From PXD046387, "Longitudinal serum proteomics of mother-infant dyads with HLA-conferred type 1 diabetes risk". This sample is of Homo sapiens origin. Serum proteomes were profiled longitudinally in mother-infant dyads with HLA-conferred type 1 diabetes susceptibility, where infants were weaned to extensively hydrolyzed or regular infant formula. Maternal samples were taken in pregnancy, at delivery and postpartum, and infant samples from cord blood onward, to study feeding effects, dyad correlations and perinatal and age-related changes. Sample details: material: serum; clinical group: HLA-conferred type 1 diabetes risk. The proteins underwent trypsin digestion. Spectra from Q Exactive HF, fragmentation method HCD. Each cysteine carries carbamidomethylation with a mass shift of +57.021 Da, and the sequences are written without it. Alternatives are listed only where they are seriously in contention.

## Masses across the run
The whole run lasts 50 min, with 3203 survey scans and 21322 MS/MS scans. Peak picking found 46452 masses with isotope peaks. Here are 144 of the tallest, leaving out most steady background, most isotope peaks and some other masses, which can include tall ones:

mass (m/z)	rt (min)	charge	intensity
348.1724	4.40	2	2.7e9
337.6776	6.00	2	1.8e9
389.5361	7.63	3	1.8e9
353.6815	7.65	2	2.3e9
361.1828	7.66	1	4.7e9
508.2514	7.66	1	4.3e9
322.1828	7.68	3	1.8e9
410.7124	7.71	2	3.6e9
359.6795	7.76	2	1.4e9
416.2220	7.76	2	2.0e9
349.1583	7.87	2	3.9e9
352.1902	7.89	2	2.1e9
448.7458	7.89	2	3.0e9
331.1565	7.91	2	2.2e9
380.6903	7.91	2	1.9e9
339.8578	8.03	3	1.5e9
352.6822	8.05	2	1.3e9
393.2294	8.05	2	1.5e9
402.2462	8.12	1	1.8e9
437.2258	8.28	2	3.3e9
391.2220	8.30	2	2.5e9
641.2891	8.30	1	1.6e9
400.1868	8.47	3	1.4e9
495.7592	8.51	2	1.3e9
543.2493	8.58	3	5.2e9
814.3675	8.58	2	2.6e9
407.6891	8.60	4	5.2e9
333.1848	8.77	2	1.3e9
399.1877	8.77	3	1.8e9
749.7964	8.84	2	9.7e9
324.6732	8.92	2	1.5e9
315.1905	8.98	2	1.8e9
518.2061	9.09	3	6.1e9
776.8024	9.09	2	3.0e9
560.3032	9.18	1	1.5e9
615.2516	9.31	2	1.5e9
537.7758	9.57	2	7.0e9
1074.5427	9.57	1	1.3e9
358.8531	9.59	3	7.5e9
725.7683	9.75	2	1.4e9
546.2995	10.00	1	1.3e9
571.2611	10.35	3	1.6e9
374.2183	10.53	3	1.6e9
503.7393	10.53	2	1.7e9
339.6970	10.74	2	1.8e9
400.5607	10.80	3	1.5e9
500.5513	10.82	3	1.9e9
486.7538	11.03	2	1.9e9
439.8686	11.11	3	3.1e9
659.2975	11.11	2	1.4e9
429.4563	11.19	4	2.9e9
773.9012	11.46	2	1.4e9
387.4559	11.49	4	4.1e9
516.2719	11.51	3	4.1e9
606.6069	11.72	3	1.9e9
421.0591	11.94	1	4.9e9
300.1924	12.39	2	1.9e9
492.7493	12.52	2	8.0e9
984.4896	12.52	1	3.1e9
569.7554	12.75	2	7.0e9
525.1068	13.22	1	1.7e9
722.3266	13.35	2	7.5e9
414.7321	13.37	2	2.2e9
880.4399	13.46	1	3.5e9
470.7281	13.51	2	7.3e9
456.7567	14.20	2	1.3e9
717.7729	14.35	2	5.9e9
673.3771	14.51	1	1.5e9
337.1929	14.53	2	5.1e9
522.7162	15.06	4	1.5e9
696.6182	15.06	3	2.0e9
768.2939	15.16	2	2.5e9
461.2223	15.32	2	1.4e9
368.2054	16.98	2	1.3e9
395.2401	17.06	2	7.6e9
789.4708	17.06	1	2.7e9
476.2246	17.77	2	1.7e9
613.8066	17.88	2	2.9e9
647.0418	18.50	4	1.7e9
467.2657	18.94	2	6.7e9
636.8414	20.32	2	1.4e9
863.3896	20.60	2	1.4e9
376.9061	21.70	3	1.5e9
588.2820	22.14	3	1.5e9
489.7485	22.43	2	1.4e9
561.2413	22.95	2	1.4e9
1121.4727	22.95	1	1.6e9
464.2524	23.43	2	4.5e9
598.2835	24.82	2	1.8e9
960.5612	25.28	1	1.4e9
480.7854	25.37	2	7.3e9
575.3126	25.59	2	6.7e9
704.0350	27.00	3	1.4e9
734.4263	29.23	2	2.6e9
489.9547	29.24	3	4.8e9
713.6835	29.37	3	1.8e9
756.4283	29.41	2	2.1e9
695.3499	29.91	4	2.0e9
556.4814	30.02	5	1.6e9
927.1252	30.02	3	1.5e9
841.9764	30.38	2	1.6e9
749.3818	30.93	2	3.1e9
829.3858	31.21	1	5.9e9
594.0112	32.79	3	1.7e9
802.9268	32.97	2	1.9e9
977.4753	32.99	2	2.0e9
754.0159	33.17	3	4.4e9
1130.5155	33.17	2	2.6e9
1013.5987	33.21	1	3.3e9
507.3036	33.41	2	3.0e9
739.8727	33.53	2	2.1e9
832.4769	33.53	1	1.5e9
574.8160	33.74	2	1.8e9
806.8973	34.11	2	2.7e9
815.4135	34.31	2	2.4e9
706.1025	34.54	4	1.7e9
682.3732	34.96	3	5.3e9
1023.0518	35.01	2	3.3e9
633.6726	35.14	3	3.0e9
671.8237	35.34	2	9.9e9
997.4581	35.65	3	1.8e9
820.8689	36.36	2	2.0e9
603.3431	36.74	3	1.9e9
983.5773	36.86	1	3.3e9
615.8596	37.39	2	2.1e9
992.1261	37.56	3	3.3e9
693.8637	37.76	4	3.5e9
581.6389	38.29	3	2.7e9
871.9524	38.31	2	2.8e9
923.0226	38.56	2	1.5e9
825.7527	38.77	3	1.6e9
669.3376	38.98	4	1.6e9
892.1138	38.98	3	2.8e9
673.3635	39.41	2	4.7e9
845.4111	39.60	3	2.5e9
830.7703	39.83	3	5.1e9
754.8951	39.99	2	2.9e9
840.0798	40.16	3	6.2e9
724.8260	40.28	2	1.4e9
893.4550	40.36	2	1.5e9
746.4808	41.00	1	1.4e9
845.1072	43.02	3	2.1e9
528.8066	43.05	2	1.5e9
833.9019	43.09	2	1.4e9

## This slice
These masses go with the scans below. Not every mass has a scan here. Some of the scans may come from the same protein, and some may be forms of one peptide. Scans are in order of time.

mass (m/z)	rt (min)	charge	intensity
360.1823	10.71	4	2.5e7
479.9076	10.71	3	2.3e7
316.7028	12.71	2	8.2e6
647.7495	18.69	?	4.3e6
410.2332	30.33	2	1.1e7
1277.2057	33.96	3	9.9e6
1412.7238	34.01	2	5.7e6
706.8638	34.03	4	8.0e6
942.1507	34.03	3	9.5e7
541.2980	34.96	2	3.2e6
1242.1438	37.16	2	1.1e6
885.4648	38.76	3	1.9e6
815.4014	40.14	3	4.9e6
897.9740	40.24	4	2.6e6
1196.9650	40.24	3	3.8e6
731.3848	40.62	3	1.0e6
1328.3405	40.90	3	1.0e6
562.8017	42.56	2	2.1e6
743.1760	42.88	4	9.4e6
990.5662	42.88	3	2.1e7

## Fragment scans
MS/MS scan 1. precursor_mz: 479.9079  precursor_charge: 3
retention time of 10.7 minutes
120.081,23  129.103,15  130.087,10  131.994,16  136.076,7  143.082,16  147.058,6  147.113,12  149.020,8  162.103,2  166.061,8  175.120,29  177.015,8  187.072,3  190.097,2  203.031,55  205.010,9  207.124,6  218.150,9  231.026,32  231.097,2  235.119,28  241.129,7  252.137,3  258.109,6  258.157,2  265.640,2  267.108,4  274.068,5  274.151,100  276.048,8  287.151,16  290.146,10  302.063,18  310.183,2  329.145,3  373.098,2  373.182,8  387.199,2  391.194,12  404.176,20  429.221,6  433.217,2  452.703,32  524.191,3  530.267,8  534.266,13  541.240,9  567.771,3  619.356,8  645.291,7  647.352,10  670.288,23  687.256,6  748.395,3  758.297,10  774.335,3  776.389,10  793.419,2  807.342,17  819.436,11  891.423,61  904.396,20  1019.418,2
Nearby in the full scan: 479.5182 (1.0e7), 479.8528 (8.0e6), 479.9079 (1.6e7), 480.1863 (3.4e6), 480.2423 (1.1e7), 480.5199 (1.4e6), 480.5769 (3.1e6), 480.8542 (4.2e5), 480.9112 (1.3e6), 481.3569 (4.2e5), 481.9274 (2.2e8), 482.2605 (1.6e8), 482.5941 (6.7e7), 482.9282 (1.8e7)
Leading candidate: FRETLEDTRDR
Match confidence: near certain, 99%
Source protein: Apolipoprotein B-100 (APOB, P04114)
Fragment annotation:
120.081,23(imm. F)  129.103,15(?)  130.087,10(?)  131.994,16(?)  136.076,7(?)  143.082,16(?)  147.058,6(?)  147.113,12(?)  149.020,8(?)  162.103,2(?)  166.061,8(?)  175.120,29(y1+)  177.015,8(?)  187.072,3(?)  190.097,2(?)  203.031,55(?)  205.010,9(?)  207.124,6(?)  218.150,9(?)  231.026,32(?)  231.097,2(?)  235.119,28(?)  241.129,7(?)  252.137,3(?)  258.109,6(?)  258.157,2(?)  265.640,2(y4-NH3++)  267.108,4(?)  274.068,5(?)  274.151,100(y4++)  276.048,8(?)  287.151,16(b2-NH3+)  290.146,10(y2+)  302.063,18(?)  310.183,2(?)  329.145,3(?)  373.098,2(?)  373.182,8(internal DTR)  387.199,2(internal RET)  391.194,12(?)  404.176,20(?)  429.221,6(y3-NH3+)  433.217,2(b3+)  452.703,32(?)  524.191,3(?)  530.267,8(y4-NH3+)  534.266,13(b4+)  541.240,9(?)  567.771,3(y9++)  619.356,8(a5+)  645.291,7(y5-NH3+)  647.352,10(b5+)  670.288,23(?)  687.256,6(?)  748.395,3(a6+)  758.297,10(?)  774.335,3(y6-NH3+)  776.389,10(b6+)  793.419,2(?)  807.342,17(?)  819.436,11(?)  891.423,61(b7+)  904.396,20(?)  1019.418,2(?)

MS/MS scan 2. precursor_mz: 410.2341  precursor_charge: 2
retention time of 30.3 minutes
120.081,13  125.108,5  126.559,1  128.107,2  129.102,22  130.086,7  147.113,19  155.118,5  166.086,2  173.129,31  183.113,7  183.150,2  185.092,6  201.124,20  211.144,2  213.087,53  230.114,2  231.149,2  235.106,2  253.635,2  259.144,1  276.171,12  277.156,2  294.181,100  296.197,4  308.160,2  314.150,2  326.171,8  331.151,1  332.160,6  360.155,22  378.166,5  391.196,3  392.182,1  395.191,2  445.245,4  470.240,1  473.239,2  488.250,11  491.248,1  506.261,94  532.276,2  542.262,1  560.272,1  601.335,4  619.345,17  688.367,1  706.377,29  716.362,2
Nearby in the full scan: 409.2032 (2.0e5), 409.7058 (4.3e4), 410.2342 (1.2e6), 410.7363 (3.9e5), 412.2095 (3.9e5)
Leading candidate: LSLPDFK
Match confidence: very likely, 90%
Source protein: Apolipoprotein B-100 (APOB, P04114)
Fragment annotation:
120.081,13(imm. F)  125.108,5(?)  126.559,1(?)  128.107,2(?)  129.102,22(y1-H2O+)  130.086,7(y1-NH3+)  147.113,19(y1+)  155.118,5(?)  166.086,2(?)  173.129,31(a2+)  183.113,7(b2-H2O+)  183.150,2(internal LP-CO)  185.092,6(internal PD-CO)  201.124,20(b2+)  211.144,2(internal LP)  213.087,53(internal PD)  230.114,2(?)  231.149,2(?)  235.106,2(?)  253.635,2(y4++)  259.144,1(?)  276.171,12(y2-H2O+)  277.156,2(y2-NH3+)  294.181,100(y2+)  296.197,4(b3-H2O+)  308.160,2(?)  314.150,2(?)  326.171,8(internal LPD)  331.151,1(?)  332.160,6(?)  360.155,22(internal PDF)  378.166,5(?)  391.196,3(y3-H2O+)  392.182,1(y3-NH3+)  395.191,2(?)  445.245,4(?)  470.240,1(?)  473.239,2(internal LPDF)  488.250,11(y4-H2O+)  491.248,1(?)  506.261,94(y4+)  532.276,2(?)  542.262,1(?)  560.272,1(?)  601.335,4(y5-H2O+)  619.345,17(y5+)  688.367,1(y6-H2O+)  706.377,29(y6+)  716.362,2(?)

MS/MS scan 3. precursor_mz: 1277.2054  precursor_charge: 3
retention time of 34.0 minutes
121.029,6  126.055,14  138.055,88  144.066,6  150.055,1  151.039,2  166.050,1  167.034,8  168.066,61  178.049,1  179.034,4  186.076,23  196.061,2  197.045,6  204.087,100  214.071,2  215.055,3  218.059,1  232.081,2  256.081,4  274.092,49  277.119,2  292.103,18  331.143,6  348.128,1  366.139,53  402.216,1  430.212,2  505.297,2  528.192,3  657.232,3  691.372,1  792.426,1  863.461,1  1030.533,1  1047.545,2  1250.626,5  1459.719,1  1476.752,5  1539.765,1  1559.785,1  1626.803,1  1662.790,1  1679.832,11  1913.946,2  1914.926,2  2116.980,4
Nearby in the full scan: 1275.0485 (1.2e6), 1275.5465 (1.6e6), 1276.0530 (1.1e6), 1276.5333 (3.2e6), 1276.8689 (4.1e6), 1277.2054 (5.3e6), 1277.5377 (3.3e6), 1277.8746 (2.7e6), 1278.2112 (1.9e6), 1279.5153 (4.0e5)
Leading candidate: no reliable match

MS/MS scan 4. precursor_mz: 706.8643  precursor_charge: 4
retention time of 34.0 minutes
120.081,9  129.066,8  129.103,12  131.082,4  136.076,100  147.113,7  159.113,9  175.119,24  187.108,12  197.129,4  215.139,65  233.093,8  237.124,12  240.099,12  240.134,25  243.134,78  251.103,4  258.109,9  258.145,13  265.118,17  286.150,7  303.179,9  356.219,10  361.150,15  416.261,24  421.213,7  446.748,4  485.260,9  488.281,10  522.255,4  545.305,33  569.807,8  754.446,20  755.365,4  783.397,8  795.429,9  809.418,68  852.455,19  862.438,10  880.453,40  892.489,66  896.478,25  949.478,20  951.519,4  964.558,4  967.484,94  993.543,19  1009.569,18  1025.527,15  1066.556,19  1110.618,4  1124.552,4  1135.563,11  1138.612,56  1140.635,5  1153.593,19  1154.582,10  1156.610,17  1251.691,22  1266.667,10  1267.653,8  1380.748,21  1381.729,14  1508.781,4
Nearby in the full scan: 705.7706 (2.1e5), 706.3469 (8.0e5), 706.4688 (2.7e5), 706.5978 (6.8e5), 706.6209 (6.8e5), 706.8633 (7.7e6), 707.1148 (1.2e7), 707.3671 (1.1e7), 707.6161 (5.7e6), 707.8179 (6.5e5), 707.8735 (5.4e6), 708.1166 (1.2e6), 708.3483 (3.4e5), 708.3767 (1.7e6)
Leading candidate: LELELRPTGEIEQYSVSATYELQR
Match confidence: near certain, 99%
Source protein: Apolipoprotein B-100 (APOB, P04114)
Fragment annotation:
120.081,9(?)  129.066,8(?)  129.103,12(?)  131.082,4(?)  136.076,100(imm. Y)  147.113,7(?)  159.113,9(internal SV-CO)  175.119,24(y1+)  187.108,12(internal SV)  197.129,4(?)  215.139,65(a2+)  233.093,8(internal YS-H2O)  237.124,12(internal TY-CO)  240.099,12(internal EQ-H2O)  240.134,25(internal VSA-H2O)  243.134,78(b2+)  251.103,4(internal YS)  258.109,9(internal EQ)  258.145,13(internal VSA)  265.118,17(internal TY)  286.150,7(y2-NH3+)  303.179,9(y2+)  356.219,10(b3+)  361.150,15(?)  416.261,24(y3+)  421.213,7(?)  446.748,4(?)  485.260,9(b4+)  488.281,10(?)  522.255,4(?)  545.305,33(y4+)  569.807,8(b10++)  754.446,20(b6+)  755.365,4(?)  783.397,8(?)  795.429,9(?)  809.418,68(y6+)  852.455,19(?)  862.438,10(y7-H2O+)  880.453,40(y7+)  892.489,66(?)  896.478,25(?)  949.478,20(y8-H2O+)  951.519,4(?)  964.558,4(?)  967.484,94(y8+)  993.543,19(?)  1009.569,18(b9+)  1025.527,15(?)  1066.556,19(y9+)  1110.618,4(a10+)  1124.552,4(?)  1135.563,11(y10-H2O+)  1138.612,56(b10+)  1140.635,5(?)  1153.593,19(y10+)  1154.582,10(?)  1156.610,17(?)  1251.691,22(b11+)  1266.667,10(?)  1267.653,8(?)  1380.748,21(b12+)  1381.729,14(?)  1508.781,4(b13+)

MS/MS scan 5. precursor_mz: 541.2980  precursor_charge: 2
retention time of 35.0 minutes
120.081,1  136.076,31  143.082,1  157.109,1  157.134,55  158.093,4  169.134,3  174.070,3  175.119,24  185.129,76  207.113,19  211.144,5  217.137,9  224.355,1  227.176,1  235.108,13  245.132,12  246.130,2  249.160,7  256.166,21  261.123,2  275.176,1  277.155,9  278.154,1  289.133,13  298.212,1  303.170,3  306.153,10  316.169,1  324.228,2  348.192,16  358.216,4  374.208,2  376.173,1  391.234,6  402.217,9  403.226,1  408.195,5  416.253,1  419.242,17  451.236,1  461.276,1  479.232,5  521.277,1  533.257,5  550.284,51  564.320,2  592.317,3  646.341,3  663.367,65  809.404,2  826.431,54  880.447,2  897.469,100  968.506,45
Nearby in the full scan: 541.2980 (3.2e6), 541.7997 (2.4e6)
Leading candidate: LAAYLMLMR
Match confidence: near certain, 99%
Source protein: Apolipoprotein B-100 (APOB, P04114)
Fragment annotation:
120.081,1(?)  136.076,31(imm. Y)  143.082,1(internal AA)  157.109,1(y1-H2O+)  157.134,55(a2+)  158.093,4(y1-NH3+)  169.134,3(?)  174.070,3(?)  175.119,24(y1+)  185.129,76(b2+)  207.113,19(internal AY-CO)  211.144,5(?)  217.137,9(internal LM-CO)  224.355,1(?)  227.176,1(?)  235.108,13(internal AY)  245.132,12(internal LM)  246.130,2(?)  249.160,7(internal YL-CO)  256.166,21(b3+)  261.123,2(?)  275.176,1(?)  277.155,9(internal YL)  278.154,1(?)  289.133,13(y2-NH3+)  298.212,1(?)  303.170,3(?)  306.153,10(?)  316.169,1(?)  324.228,2(?)  348.192,16(internal AYL)  358.216,4(internal LML)  374.208,2(?)  376.173,1(internal MLM)  391.234,6(?)  402.217,9(y3-NH3+)  403.226,1(?)  408.195,5(internal YLM)  416.253,1(?)  419.242,17(y3+)  451.236,1(?)  461.276,1(?)  479.232,5(internal AYLM)  521.277,1(internal YLML)  533.257,5(y4-NH3+)  550.284,51(y4+)  564.320,2(?)  592.317,3(?)  646.341,3(y5-NH3+)  663.367,65(y5+)  809.404,2(y6-NH3+)  826.431,54(y6+)  880.447,2(y7-NH3+)  897.469,100(y7+)  968.506,45(y8+)

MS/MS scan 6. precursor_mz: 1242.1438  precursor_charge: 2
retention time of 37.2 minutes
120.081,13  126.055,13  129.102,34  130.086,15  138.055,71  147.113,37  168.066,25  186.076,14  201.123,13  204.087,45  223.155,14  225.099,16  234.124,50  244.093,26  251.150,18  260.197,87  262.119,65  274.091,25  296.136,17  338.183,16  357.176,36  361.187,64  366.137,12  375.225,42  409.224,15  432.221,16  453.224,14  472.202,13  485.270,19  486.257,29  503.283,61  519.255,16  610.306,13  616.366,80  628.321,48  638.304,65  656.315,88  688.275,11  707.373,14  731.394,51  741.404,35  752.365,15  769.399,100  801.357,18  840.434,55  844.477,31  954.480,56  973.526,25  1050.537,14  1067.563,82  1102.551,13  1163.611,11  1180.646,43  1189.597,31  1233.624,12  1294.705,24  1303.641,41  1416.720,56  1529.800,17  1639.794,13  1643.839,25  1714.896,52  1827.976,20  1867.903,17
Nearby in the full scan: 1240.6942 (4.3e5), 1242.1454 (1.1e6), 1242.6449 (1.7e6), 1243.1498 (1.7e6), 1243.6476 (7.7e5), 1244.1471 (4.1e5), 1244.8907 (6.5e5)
Leading candidate: NFVASHIANILNSEELDIQDLK
Match confidence: near certain, 99%
Source protein: Apolipoprotein B-100 (APOB, P04114)
Fragment annotation:
120.081,13(imm. F)  126.055,13(?)  129.102,34(y1-H2O+)  130.086,15(y1-NH3+)  138.055,71(?)  147.113,37(y1+)  168.066,25(?)  186.076,14(?)  201.123,13(?)  204.087,45(?)  223.155,14(internal HI-CO)  225.099,16(internal SH)  234.124,50(a2+)  244.093,26(internal QD)  251.150,18(internal HI)  260.197,87(y2+)  262.119,65(b2+)  274.091,25(?)  296.136,17(internal ASH)  338.183,16(internal SHI)  357.176,36(internal DIQ)  361.187,64(b3+)  366.137,12(?)  375.225,42(y3+)  409.224,15(?)  432.221,16(b4+)  453.224,14(?)  472.202,13(internal DIQD)  485.270,19(y4-H2O+)  486.257,29(y4-NH3+)  503.283,61(y4+)  519.255,16(b5+)  610.306,13(?)  616.366,80(y5+)  628.321,48(a6+)  638.304,65(b6-H2O+)  656.315,88(b6+)  688.275,11(?)  707.373,14(?)  731.394,51(y6+)  741.404,35(a7+)  752.365,15(b7-NH3+)  769.399,100(b7+)  801.357,18(?)  840.434,55(b8+)  844.477,31(y7+)  954.480,56(b9+)  973.526,25(y8+)  1050.537,14(b10-NH3+)  1067.563,82(b10+)  1102.551,13(y9+)  1163.611,11(b11-NH3+)  1180.646,43(b11+)  1189.597,31(y10+)  1233.624,12(p-NH3++)  1294.705,24(b12+)  1303.641,41(y11+)  1416.720,56(y12+)  1529.800,17(y13+)  1639.794,13(b15+)  1643.839,25(y14+)  1714.896,52(y15+)  1827.976,20(y16+)  1867.903,17(b17+)

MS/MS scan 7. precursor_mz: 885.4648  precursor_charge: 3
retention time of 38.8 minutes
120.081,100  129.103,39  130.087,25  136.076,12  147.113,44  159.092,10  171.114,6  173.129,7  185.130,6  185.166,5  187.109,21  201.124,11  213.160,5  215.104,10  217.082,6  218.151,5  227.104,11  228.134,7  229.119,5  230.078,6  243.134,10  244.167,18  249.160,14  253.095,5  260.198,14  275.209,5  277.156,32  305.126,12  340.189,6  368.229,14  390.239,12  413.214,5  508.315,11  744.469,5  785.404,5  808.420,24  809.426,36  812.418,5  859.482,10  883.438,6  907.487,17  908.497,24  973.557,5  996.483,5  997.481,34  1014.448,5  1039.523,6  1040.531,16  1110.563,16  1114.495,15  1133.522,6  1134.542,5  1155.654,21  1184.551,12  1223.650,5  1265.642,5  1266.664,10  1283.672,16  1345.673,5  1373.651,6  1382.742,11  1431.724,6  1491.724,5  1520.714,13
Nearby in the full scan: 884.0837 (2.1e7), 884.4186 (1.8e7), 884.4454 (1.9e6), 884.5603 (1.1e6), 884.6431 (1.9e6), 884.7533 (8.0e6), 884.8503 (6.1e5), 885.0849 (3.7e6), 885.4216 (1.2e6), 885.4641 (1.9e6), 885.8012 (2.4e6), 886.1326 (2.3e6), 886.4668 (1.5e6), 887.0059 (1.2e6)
Leading candidate: unidentified

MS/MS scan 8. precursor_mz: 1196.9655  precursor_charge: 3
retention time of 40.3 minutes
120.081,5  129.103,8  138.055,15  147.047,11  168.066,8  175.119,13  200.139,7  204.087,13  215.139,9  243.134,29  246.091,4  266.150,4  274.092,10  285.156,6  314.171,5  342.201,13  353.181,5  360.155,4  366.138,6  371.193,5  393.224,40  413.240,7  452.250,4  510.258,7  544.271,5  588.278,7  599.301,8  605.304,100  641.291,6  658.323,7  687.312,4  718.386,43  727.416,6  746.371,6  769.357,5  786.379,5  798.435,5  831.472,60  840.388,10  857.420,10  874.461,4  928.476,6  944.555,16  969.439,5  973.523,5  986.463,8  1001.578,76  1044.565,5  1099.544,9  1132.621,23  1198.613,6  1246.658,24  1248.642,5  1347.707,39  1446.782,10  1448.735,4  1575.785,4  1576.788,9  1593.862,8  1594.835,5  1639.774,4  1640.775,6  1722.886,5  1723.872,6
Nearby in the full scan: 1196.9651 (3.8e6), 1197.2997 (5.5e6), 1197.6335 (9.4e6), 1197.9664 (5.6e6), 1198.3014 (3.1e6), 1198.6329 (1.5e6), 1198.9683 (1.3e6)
Leading candidate: LEVANMQAELVAKPSVSVEFVTNMGIIIPDFAR
Match confidence: near certain, 99%
Source protein: Apolipoprotein B-100 (APOB, P04114)
Fragment annotation:
120.081,5(imm. F)  129.103,8(?)  138.055,15(?)  147.047,11(?)  168.066,8(?)  175.119,13(y1+)  200.139,7(internal AK)  204.087,13(?)  215.139,9(a2+)  243.134,29(b2+)  246.091,4(internal NM)  266.150,4(?)  274.092,10(?)  285.156,6(internal VAN)  314.171,5(internal AEL)  342.201,13(b3+)  353.181,5(?)  360.155,4(internal PDF)  366.138,6(?)  371.193,5(internal PSVS)  393.224,40(y3+)  413.240,7(b4+)  452.250,4(?)  510.258,7(b5-NH3+)  544.271,5(?)  588.278,7(y5-NH3+)  599.301,8(internal PSVSVE)  605.304,100(y5+)  641.291,6(b6-NH3+)  658.323,7(b6+)  687.312,4(?)  718.386,43(y6+)  727.416,6(?)  746.371,6(?)  769.357,5(b7-NH3+)  786.379,5(b7+)  798.435,5(?)  831.472,60(y7+)  840.388,10(b8-NH3+)  857.420,10(b8+)  874.461,4(?)  928.476,6(?)  944.555,16(y8+)  969.439,5(b9-NH3+)  973.523,5(?)  986.463,8(b9+)  1001.578,76(y9+)  1044.565,5(?)  1099.544,9(b10+)  1132.621,23(y10+)  1198.613,6(b11+)  1246.658,24(y11+)  1248.642,5(?)  1347.707,39(y12+)  1446.782,10(y13+)  1448.735,4(?)  1575.785,4(?)  1576.788,9(?)  1593.862,8(?)  1594.835,5(?)  1639.774,4(?)  1640.775,6(?)  1722.886,5(y15+)  1723.872,6(?)

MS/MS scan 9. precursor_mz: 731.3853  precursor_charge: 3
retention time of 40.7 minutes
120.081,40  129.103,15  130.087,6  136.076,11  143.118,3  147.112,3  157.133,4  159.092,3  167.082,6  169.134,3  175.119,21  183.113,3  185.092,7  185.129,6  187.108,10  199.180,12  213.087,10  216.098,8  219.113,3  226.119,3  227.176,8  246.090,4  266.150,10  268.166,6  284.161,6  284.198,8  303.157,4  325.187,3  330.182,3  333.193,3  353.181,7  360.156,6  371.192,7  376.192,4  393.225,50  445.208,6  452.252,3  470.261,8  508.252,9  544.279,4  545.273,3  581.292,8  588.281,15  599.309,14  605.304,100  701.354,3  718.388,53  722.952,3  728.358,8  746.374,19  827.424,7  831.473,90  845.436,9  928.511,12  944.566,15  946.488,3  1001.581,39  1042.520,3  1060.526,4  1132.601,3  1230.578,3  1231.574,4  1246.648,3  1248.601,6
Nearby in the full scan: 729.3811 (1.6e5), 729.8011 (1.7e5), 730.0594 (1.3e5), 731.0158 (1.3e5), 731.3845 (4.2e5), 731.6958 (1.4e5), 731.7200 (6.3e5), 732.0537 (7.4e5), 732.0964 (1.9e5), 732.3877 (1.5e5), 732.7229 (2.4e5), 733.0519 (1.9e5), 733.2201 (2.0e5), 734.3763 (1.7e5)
Against scan 8, the neutral mass is about 1396.74 Da lighter. Shared peaks include that scan's y1+, y3+, y5+, y6+, y7+, y8+, y9+ and y11+.
Leading candidate: PSVSVEFVTNMGIIIPDFAR
Match confidence: near certain, 99%
Source protein: Apolipoprotein B-100 (APOB, P04114)
Fragment annotation:
120.081,40(imm. F)  129.103,15(?)  130.087,6(?)  136.076,11(?)  143.118,3(?)  147.112,3(?)  157.133,4(?)  159.092,3(?)  167.082,6(b2-H2O+)  169.134,3(?)  175.119,21(y1+)  183.113,3(?)  185.092,7(b2+)  185.129,6(?)  187.108,10(internal SV)  199.180,12(internal II-CO)  213.087,10(internal PD)  216.098,8(internal TN)  219.113,3(internal FA)  226.119,3(?)  227.176,8(internal II)  246.090,4(internal NM)  266.150,10(b3-H2O+)  268.166,6(?)  284.161,6(b3+)  284.198,8(internal GII)  303.157,4(y5++)  325.187,3(?)  330.182,3(?)  333.193,3(?)  353.181,7(b4-H2O+)  360.156,6(internal PDF)  371.192,7(b4+)  376.192,4(y3-NH3+)  393.225,50(y3+)  445.208,6(?)  452.252,3(b5-H2O+)  470.261,8(b5+)  508.252,9(y4+)  544.279,4(?)  545.273,3(?)  581.292,8(b6-H2O+)  588.281,15(y5-NH3+)  599.309,14(b6+)  605.304,100(y5+)  701.354,3(y6-NH3+)  718.388,53(y6+)  722.952,3(?)  728.358,8(b7-H2O+)  746.374,19(b7+)  827.424,7(b8-H2O+)  831.473,90(y7+)  845.436,9(b8+)  928.511,12(?)  944.566,15(y8+)  946.488,3(b9+)  1001.581,39(y9+)  1042.520,3(b10-H2O+)  1060.526,4(b10+)  1132.601,3(?)  1230.578,3(b12-H2O+)  1231.574,4(b12-NH3+)  1246.648,3(y11+)  1248.601,6(b12+)

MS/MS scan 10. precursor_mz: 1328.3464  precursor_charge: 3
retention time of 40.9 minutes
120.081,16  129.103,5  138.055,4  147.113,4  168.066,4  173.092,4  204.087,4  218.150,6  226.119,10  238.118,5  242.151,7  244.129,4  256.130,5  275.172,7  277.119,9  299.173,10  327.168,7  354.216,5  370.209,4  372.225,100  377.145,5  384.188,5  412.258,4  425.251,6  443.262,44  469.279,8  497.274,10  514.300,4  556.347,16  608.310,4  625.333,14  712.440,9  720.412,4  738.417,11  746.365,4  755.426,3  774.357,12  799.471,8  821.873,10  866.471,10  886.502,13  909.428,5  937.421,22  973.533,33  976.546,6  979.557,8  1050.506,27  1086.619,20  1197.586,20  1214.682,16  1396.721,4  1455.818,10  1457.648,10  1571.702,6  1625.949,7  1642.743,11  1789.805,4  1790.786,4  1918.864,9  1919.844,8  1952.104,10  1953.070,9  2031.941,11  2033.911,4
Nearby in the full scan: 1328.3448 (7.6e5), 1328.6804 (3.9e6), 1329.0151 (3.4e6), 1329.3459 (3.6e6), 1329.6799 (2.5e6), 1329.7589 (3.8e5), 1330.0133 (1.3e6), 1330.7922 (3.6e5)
Leading candidate: NDFFLHYIFMENAFELPTGAGLQLQISSSGVIAPGAK
Match confidence: near certain, 99%
Source protein: Apolipoprotein B-100 (APOB, P04114)
Fragment annotation:
120.081,16(imm. F)  129.103,5(y1-H2O+)  138.055,4(?)  147.113,4(y1+)  168.066,4(?)  173.092,4(?)  204.087,4(?)  218.150,6(y2+)  226.119,10(internal APG)  238.118,5(internal PTG-H2O)  242.151,7(internal LQ)  244.129,4(internal SGV)  256.130,5(internal PTG)  275.172,7(y3+)  277.119,9(internal FE)  299.173,10(internal GLQ)  327.168,7(internal PTGA)  354.216,5(y4-H2O+)  370.209,4(internal QLQ)  372.225,100(y4+)  377.145,5(b3+)  384.188,5(internal PTGAG)  412.258,4(internal GLQL)  425.251,6(?)  443.262,44(y5+)  469.279,8(?)  497.274,10(internal PTGAGL)  514.300,4(?)  556.347,16(y6+)  608.310,4(?)  625.333,14(?)  712.440,9(y8+)  720.412,4(?)  738.417,11(?)  746.365,4(a6+)  755.426,3(?)  774.357,12(b6+)  799.471,8(y9+)  821.873,10(b13++)  866.471,10(?)  886.502,13(y10+)  909.428,5(a7+)  937.421,22(b7+)  973.533,33(y11+)  976.546,6(y21++)  979.557,8(?)  1050.506,27(b8+)  1086.619,20(y12+)  1197.586,20(b9+)  1214.682,16(y13+)  1396.721,4(?)  1455.818,10(y15+)  1457.648,10(b11+)  1571.702,6(b12+)  1625.949,7(?)  1642.743,11(b13+)  1789.805,4(b14+)  1790.786,4(?)  1918.864,9(b15+)  1919.844,8(?)  1952.104,10(y21+)  1953.070,9(?)  2031.941,11(b16+)  2033.911,4(?)

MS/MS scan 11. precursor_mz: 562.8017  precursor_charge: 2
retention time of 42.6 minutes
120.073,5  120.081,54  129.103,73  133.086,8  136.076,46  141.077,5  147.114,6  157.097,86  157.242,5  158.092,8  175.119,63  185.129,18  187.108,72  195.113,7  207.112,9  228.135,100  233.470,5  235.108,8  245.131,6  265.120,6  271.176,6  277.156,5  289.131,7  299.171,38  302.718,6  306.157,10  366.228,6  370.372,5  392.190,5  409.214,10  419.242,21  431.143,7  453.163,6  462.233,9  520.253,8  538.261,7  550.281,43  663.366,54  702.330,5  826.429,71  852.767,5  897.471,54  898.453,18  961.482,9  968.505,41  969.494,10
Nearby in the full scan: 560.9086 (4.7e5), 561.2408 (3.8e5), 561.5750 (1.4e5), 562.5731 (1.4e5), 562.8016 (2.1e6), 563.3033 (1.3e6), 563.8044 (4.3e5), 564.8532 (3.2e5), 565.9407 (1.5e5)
Against scan 5, the neutral mass is about 43.01 Da heavier. Shared peaks include that scan's y1+, y3+, y4+, y5+, y6+, y7+ and y8+. Moved by the same mass: scan 5's b2+ to 228.135, b3+ to 299.171.
Leading candidate: [Carbamyl]-LAAYLMLMR
Match confidence: very likely, 90%
Source protein: Apolipoprotein B-100 (APOB, P04114)
Fragment annotation:
120.073,5(?)  120.081,54(?)  129.103,73(a1+)  133.086,8(?)  136.076,46(imm. Y)  141.077,5(?)  147.114,6(?)  157.097,86(b1+)  157.242,5(?)  158.092,8(y1-NH3+)  175.119,63(y1+)  185.129,18(?)  187.108,72(?)  195.113,7(?)  207.112,9(internal AY-CO)  228.135,100(b2+)  233.470,5(?)  235.108,8(internal AY)  245.131,6(internal LM)  265.120,6(?)  271.176,6(a3+)  277.156,5(internal YL)  289.131,7(y2-NH3+)  299.171,38(b3+)  302.718,6(?)  306.157,10(y2+)  366.228,6(?)  370.372,5(?)  392.190,5(?)  409.214,10(?)  419.242,21(y3+)  431.143,7(?)  453.163,6(?)  462.233,9(b4+)  520.253,8(?)  538.261,7(?)  550.281,43(y4+)  663.366,54(y5+)  702.330,5(?)  826.429,71(y6+)  852.767,5(?)  897.471,54(y7+)  898.453,18(?)  961.482,9(?)  968.505,41(y8+)  969.494,10(?)

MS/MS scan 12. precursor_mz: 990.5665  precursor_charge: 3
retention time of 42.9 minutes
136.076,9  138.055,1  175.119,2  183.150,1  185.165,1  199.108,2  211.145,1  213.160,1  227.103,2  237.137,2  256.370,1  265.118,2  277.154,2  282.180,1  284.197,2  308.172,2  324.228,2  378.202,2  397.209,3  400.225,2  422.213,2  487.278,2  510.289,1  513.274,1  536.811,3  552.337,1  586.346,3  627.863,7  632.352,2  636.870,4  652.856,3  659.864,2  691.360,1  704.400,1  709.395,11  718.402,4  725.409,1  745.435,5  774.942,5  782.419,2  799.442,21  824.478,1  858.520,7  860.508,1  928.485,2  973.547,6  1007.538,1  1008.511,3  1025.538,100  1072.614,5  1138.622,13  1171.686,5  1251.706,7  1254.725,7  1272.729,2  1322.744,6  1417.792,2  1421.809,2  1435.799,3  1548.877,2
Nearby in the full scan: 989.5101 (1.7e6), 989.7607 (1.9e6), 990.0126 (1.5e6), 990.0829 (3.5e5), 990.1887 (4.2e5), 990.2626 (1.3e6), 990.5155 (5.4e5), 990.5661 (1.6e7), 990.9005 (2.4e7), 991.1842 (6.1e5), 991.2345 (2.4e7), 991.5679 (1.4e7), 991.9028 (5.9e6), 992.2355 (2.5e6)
Leading candidate: VHANPLLIDVVTYLVALIPEPSAQQLR
Match confidence: near certain, 99%
Source protein: Apolipoprotein B-100 (APOB, P04114)
Fragment annotation:
136.076,9(imm. Y)  138.055,1(?)  175.119,2(y1+)  183.150,1(internal PL-CO)  185.165,1(internal LV-CO)  199.108,2(internal PE-CO)  211.145,1(internal PL)  213.160,1(internal LV)  227.103,2(internal PE)  237.137,2(b2+)  256.370,1(?)  265.118,2(internal TY)  277.154,2(internal YL)  282.180,1(?)  284.197,2(internal LVA)  308.172,2(b3+)  324.228,2(internal PLL)  378.202,2(internal TYL)  397.209,3(?)  400.225,2(y7++)  422.213,2(b4+)  487.278,2(b9++)  510.289,1(?)  513.274,1(y9++)  536.811,3(b10++)  552.337,1(internal PLLID)  586.346,3(b11++)  627.863,7(b12-H2O++)  632.352,2(b6+)  636.870,4(b12++)  652.856,3(?)  659.864,2(?)  691.360,1(?)  704.400,1(?)  709.395,11(b13-H2O++)  718.402,4(b13++)  725.409,1(?)  745.435,5(b7+)  774.942,5(b14++)  782.419,2(y7-NH3+)  799.442,21(y7+)  824.478,1(b15++)  858.520,7(b8+)  860.508,1(?)  928.485,2(y8+)  973.547,6(b9+)  1007.538,1(?)  1008.511,3(y9-NH3+)  1025.538,100(y9+)  1072.614,5(b10+)  1138.622,13(y10+)  1171.686,5(b11+)  1251.706,7(y11+)  1254.725,7(b12-H2O+)  1272.729,2(b12+)  1322.744,6(y12+)  1417.792,2(b13-H2O+)  1421.809,2(y13+)  1435.799,3(b13+)  1548.877,2(b14+)

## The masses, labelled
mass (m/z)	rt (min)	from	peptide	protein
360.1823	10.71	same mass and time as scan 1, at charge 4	FRETLEDTRDR	APOB
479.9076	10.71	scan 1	FRETLEDTRDR	APOB
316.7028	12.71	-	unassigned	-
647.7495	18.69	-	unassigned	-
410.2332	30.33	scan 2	LSLPDFK	APOB
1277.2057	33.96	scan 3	unassigned	-
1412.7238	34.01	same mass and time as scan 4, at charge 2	LELELRPTGEIEQYSVSATYELQR	APOB
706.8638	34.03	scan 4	LELELRPTGEIEQYSVSATYELQR	APOB
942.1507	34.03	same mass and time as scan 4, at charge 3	LELELRPTGEIEQYSVSATYELQR	APOB
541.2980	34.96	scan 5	LAAYLMLMR	APOB
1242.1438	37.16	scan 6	NFVASHIANILNSEELDIQDLK	APOB
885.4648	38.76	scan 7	unassigned	-
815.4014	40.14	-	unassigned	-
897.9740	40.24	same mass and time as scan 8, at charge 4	LEVANMQAELVAKPSVSVEFVTNMGIIIPDFAR	APOB
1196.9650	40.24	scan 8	LEVANMQAELVAKPSVSVEFVTNMGIIIPDFAR	APOB
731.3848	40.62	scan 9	PSVSVEFVTNMGIIIPDFAR	APOB
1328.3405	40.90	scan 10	NDFFLHYIFMENAFELPTGAGLQLQISSSGVIAPGAK	APOB
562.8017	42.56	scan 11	[Carbamyl]-LAAYLMLMR	APOB
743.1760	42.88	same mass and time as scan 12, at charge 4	VHANPLLIDVVTYLVALIPEPSAQQLR	APOB
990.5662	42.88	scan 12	VHANPLLIDVVTYLVALIPEPSAQQLR	APOB

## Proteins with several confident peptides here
- Scans 1, 2, 4, 5, 6, 8, 9, 10, 11 and 12: 9 peptides of Apolipoprotein B-100 (APOB, P04114). These scans cover residues 401-427, 559-567, 591-612, 823-859, 864-896, 1001-1024, 2512-2522 and 3315-3321 of its 4563 residues.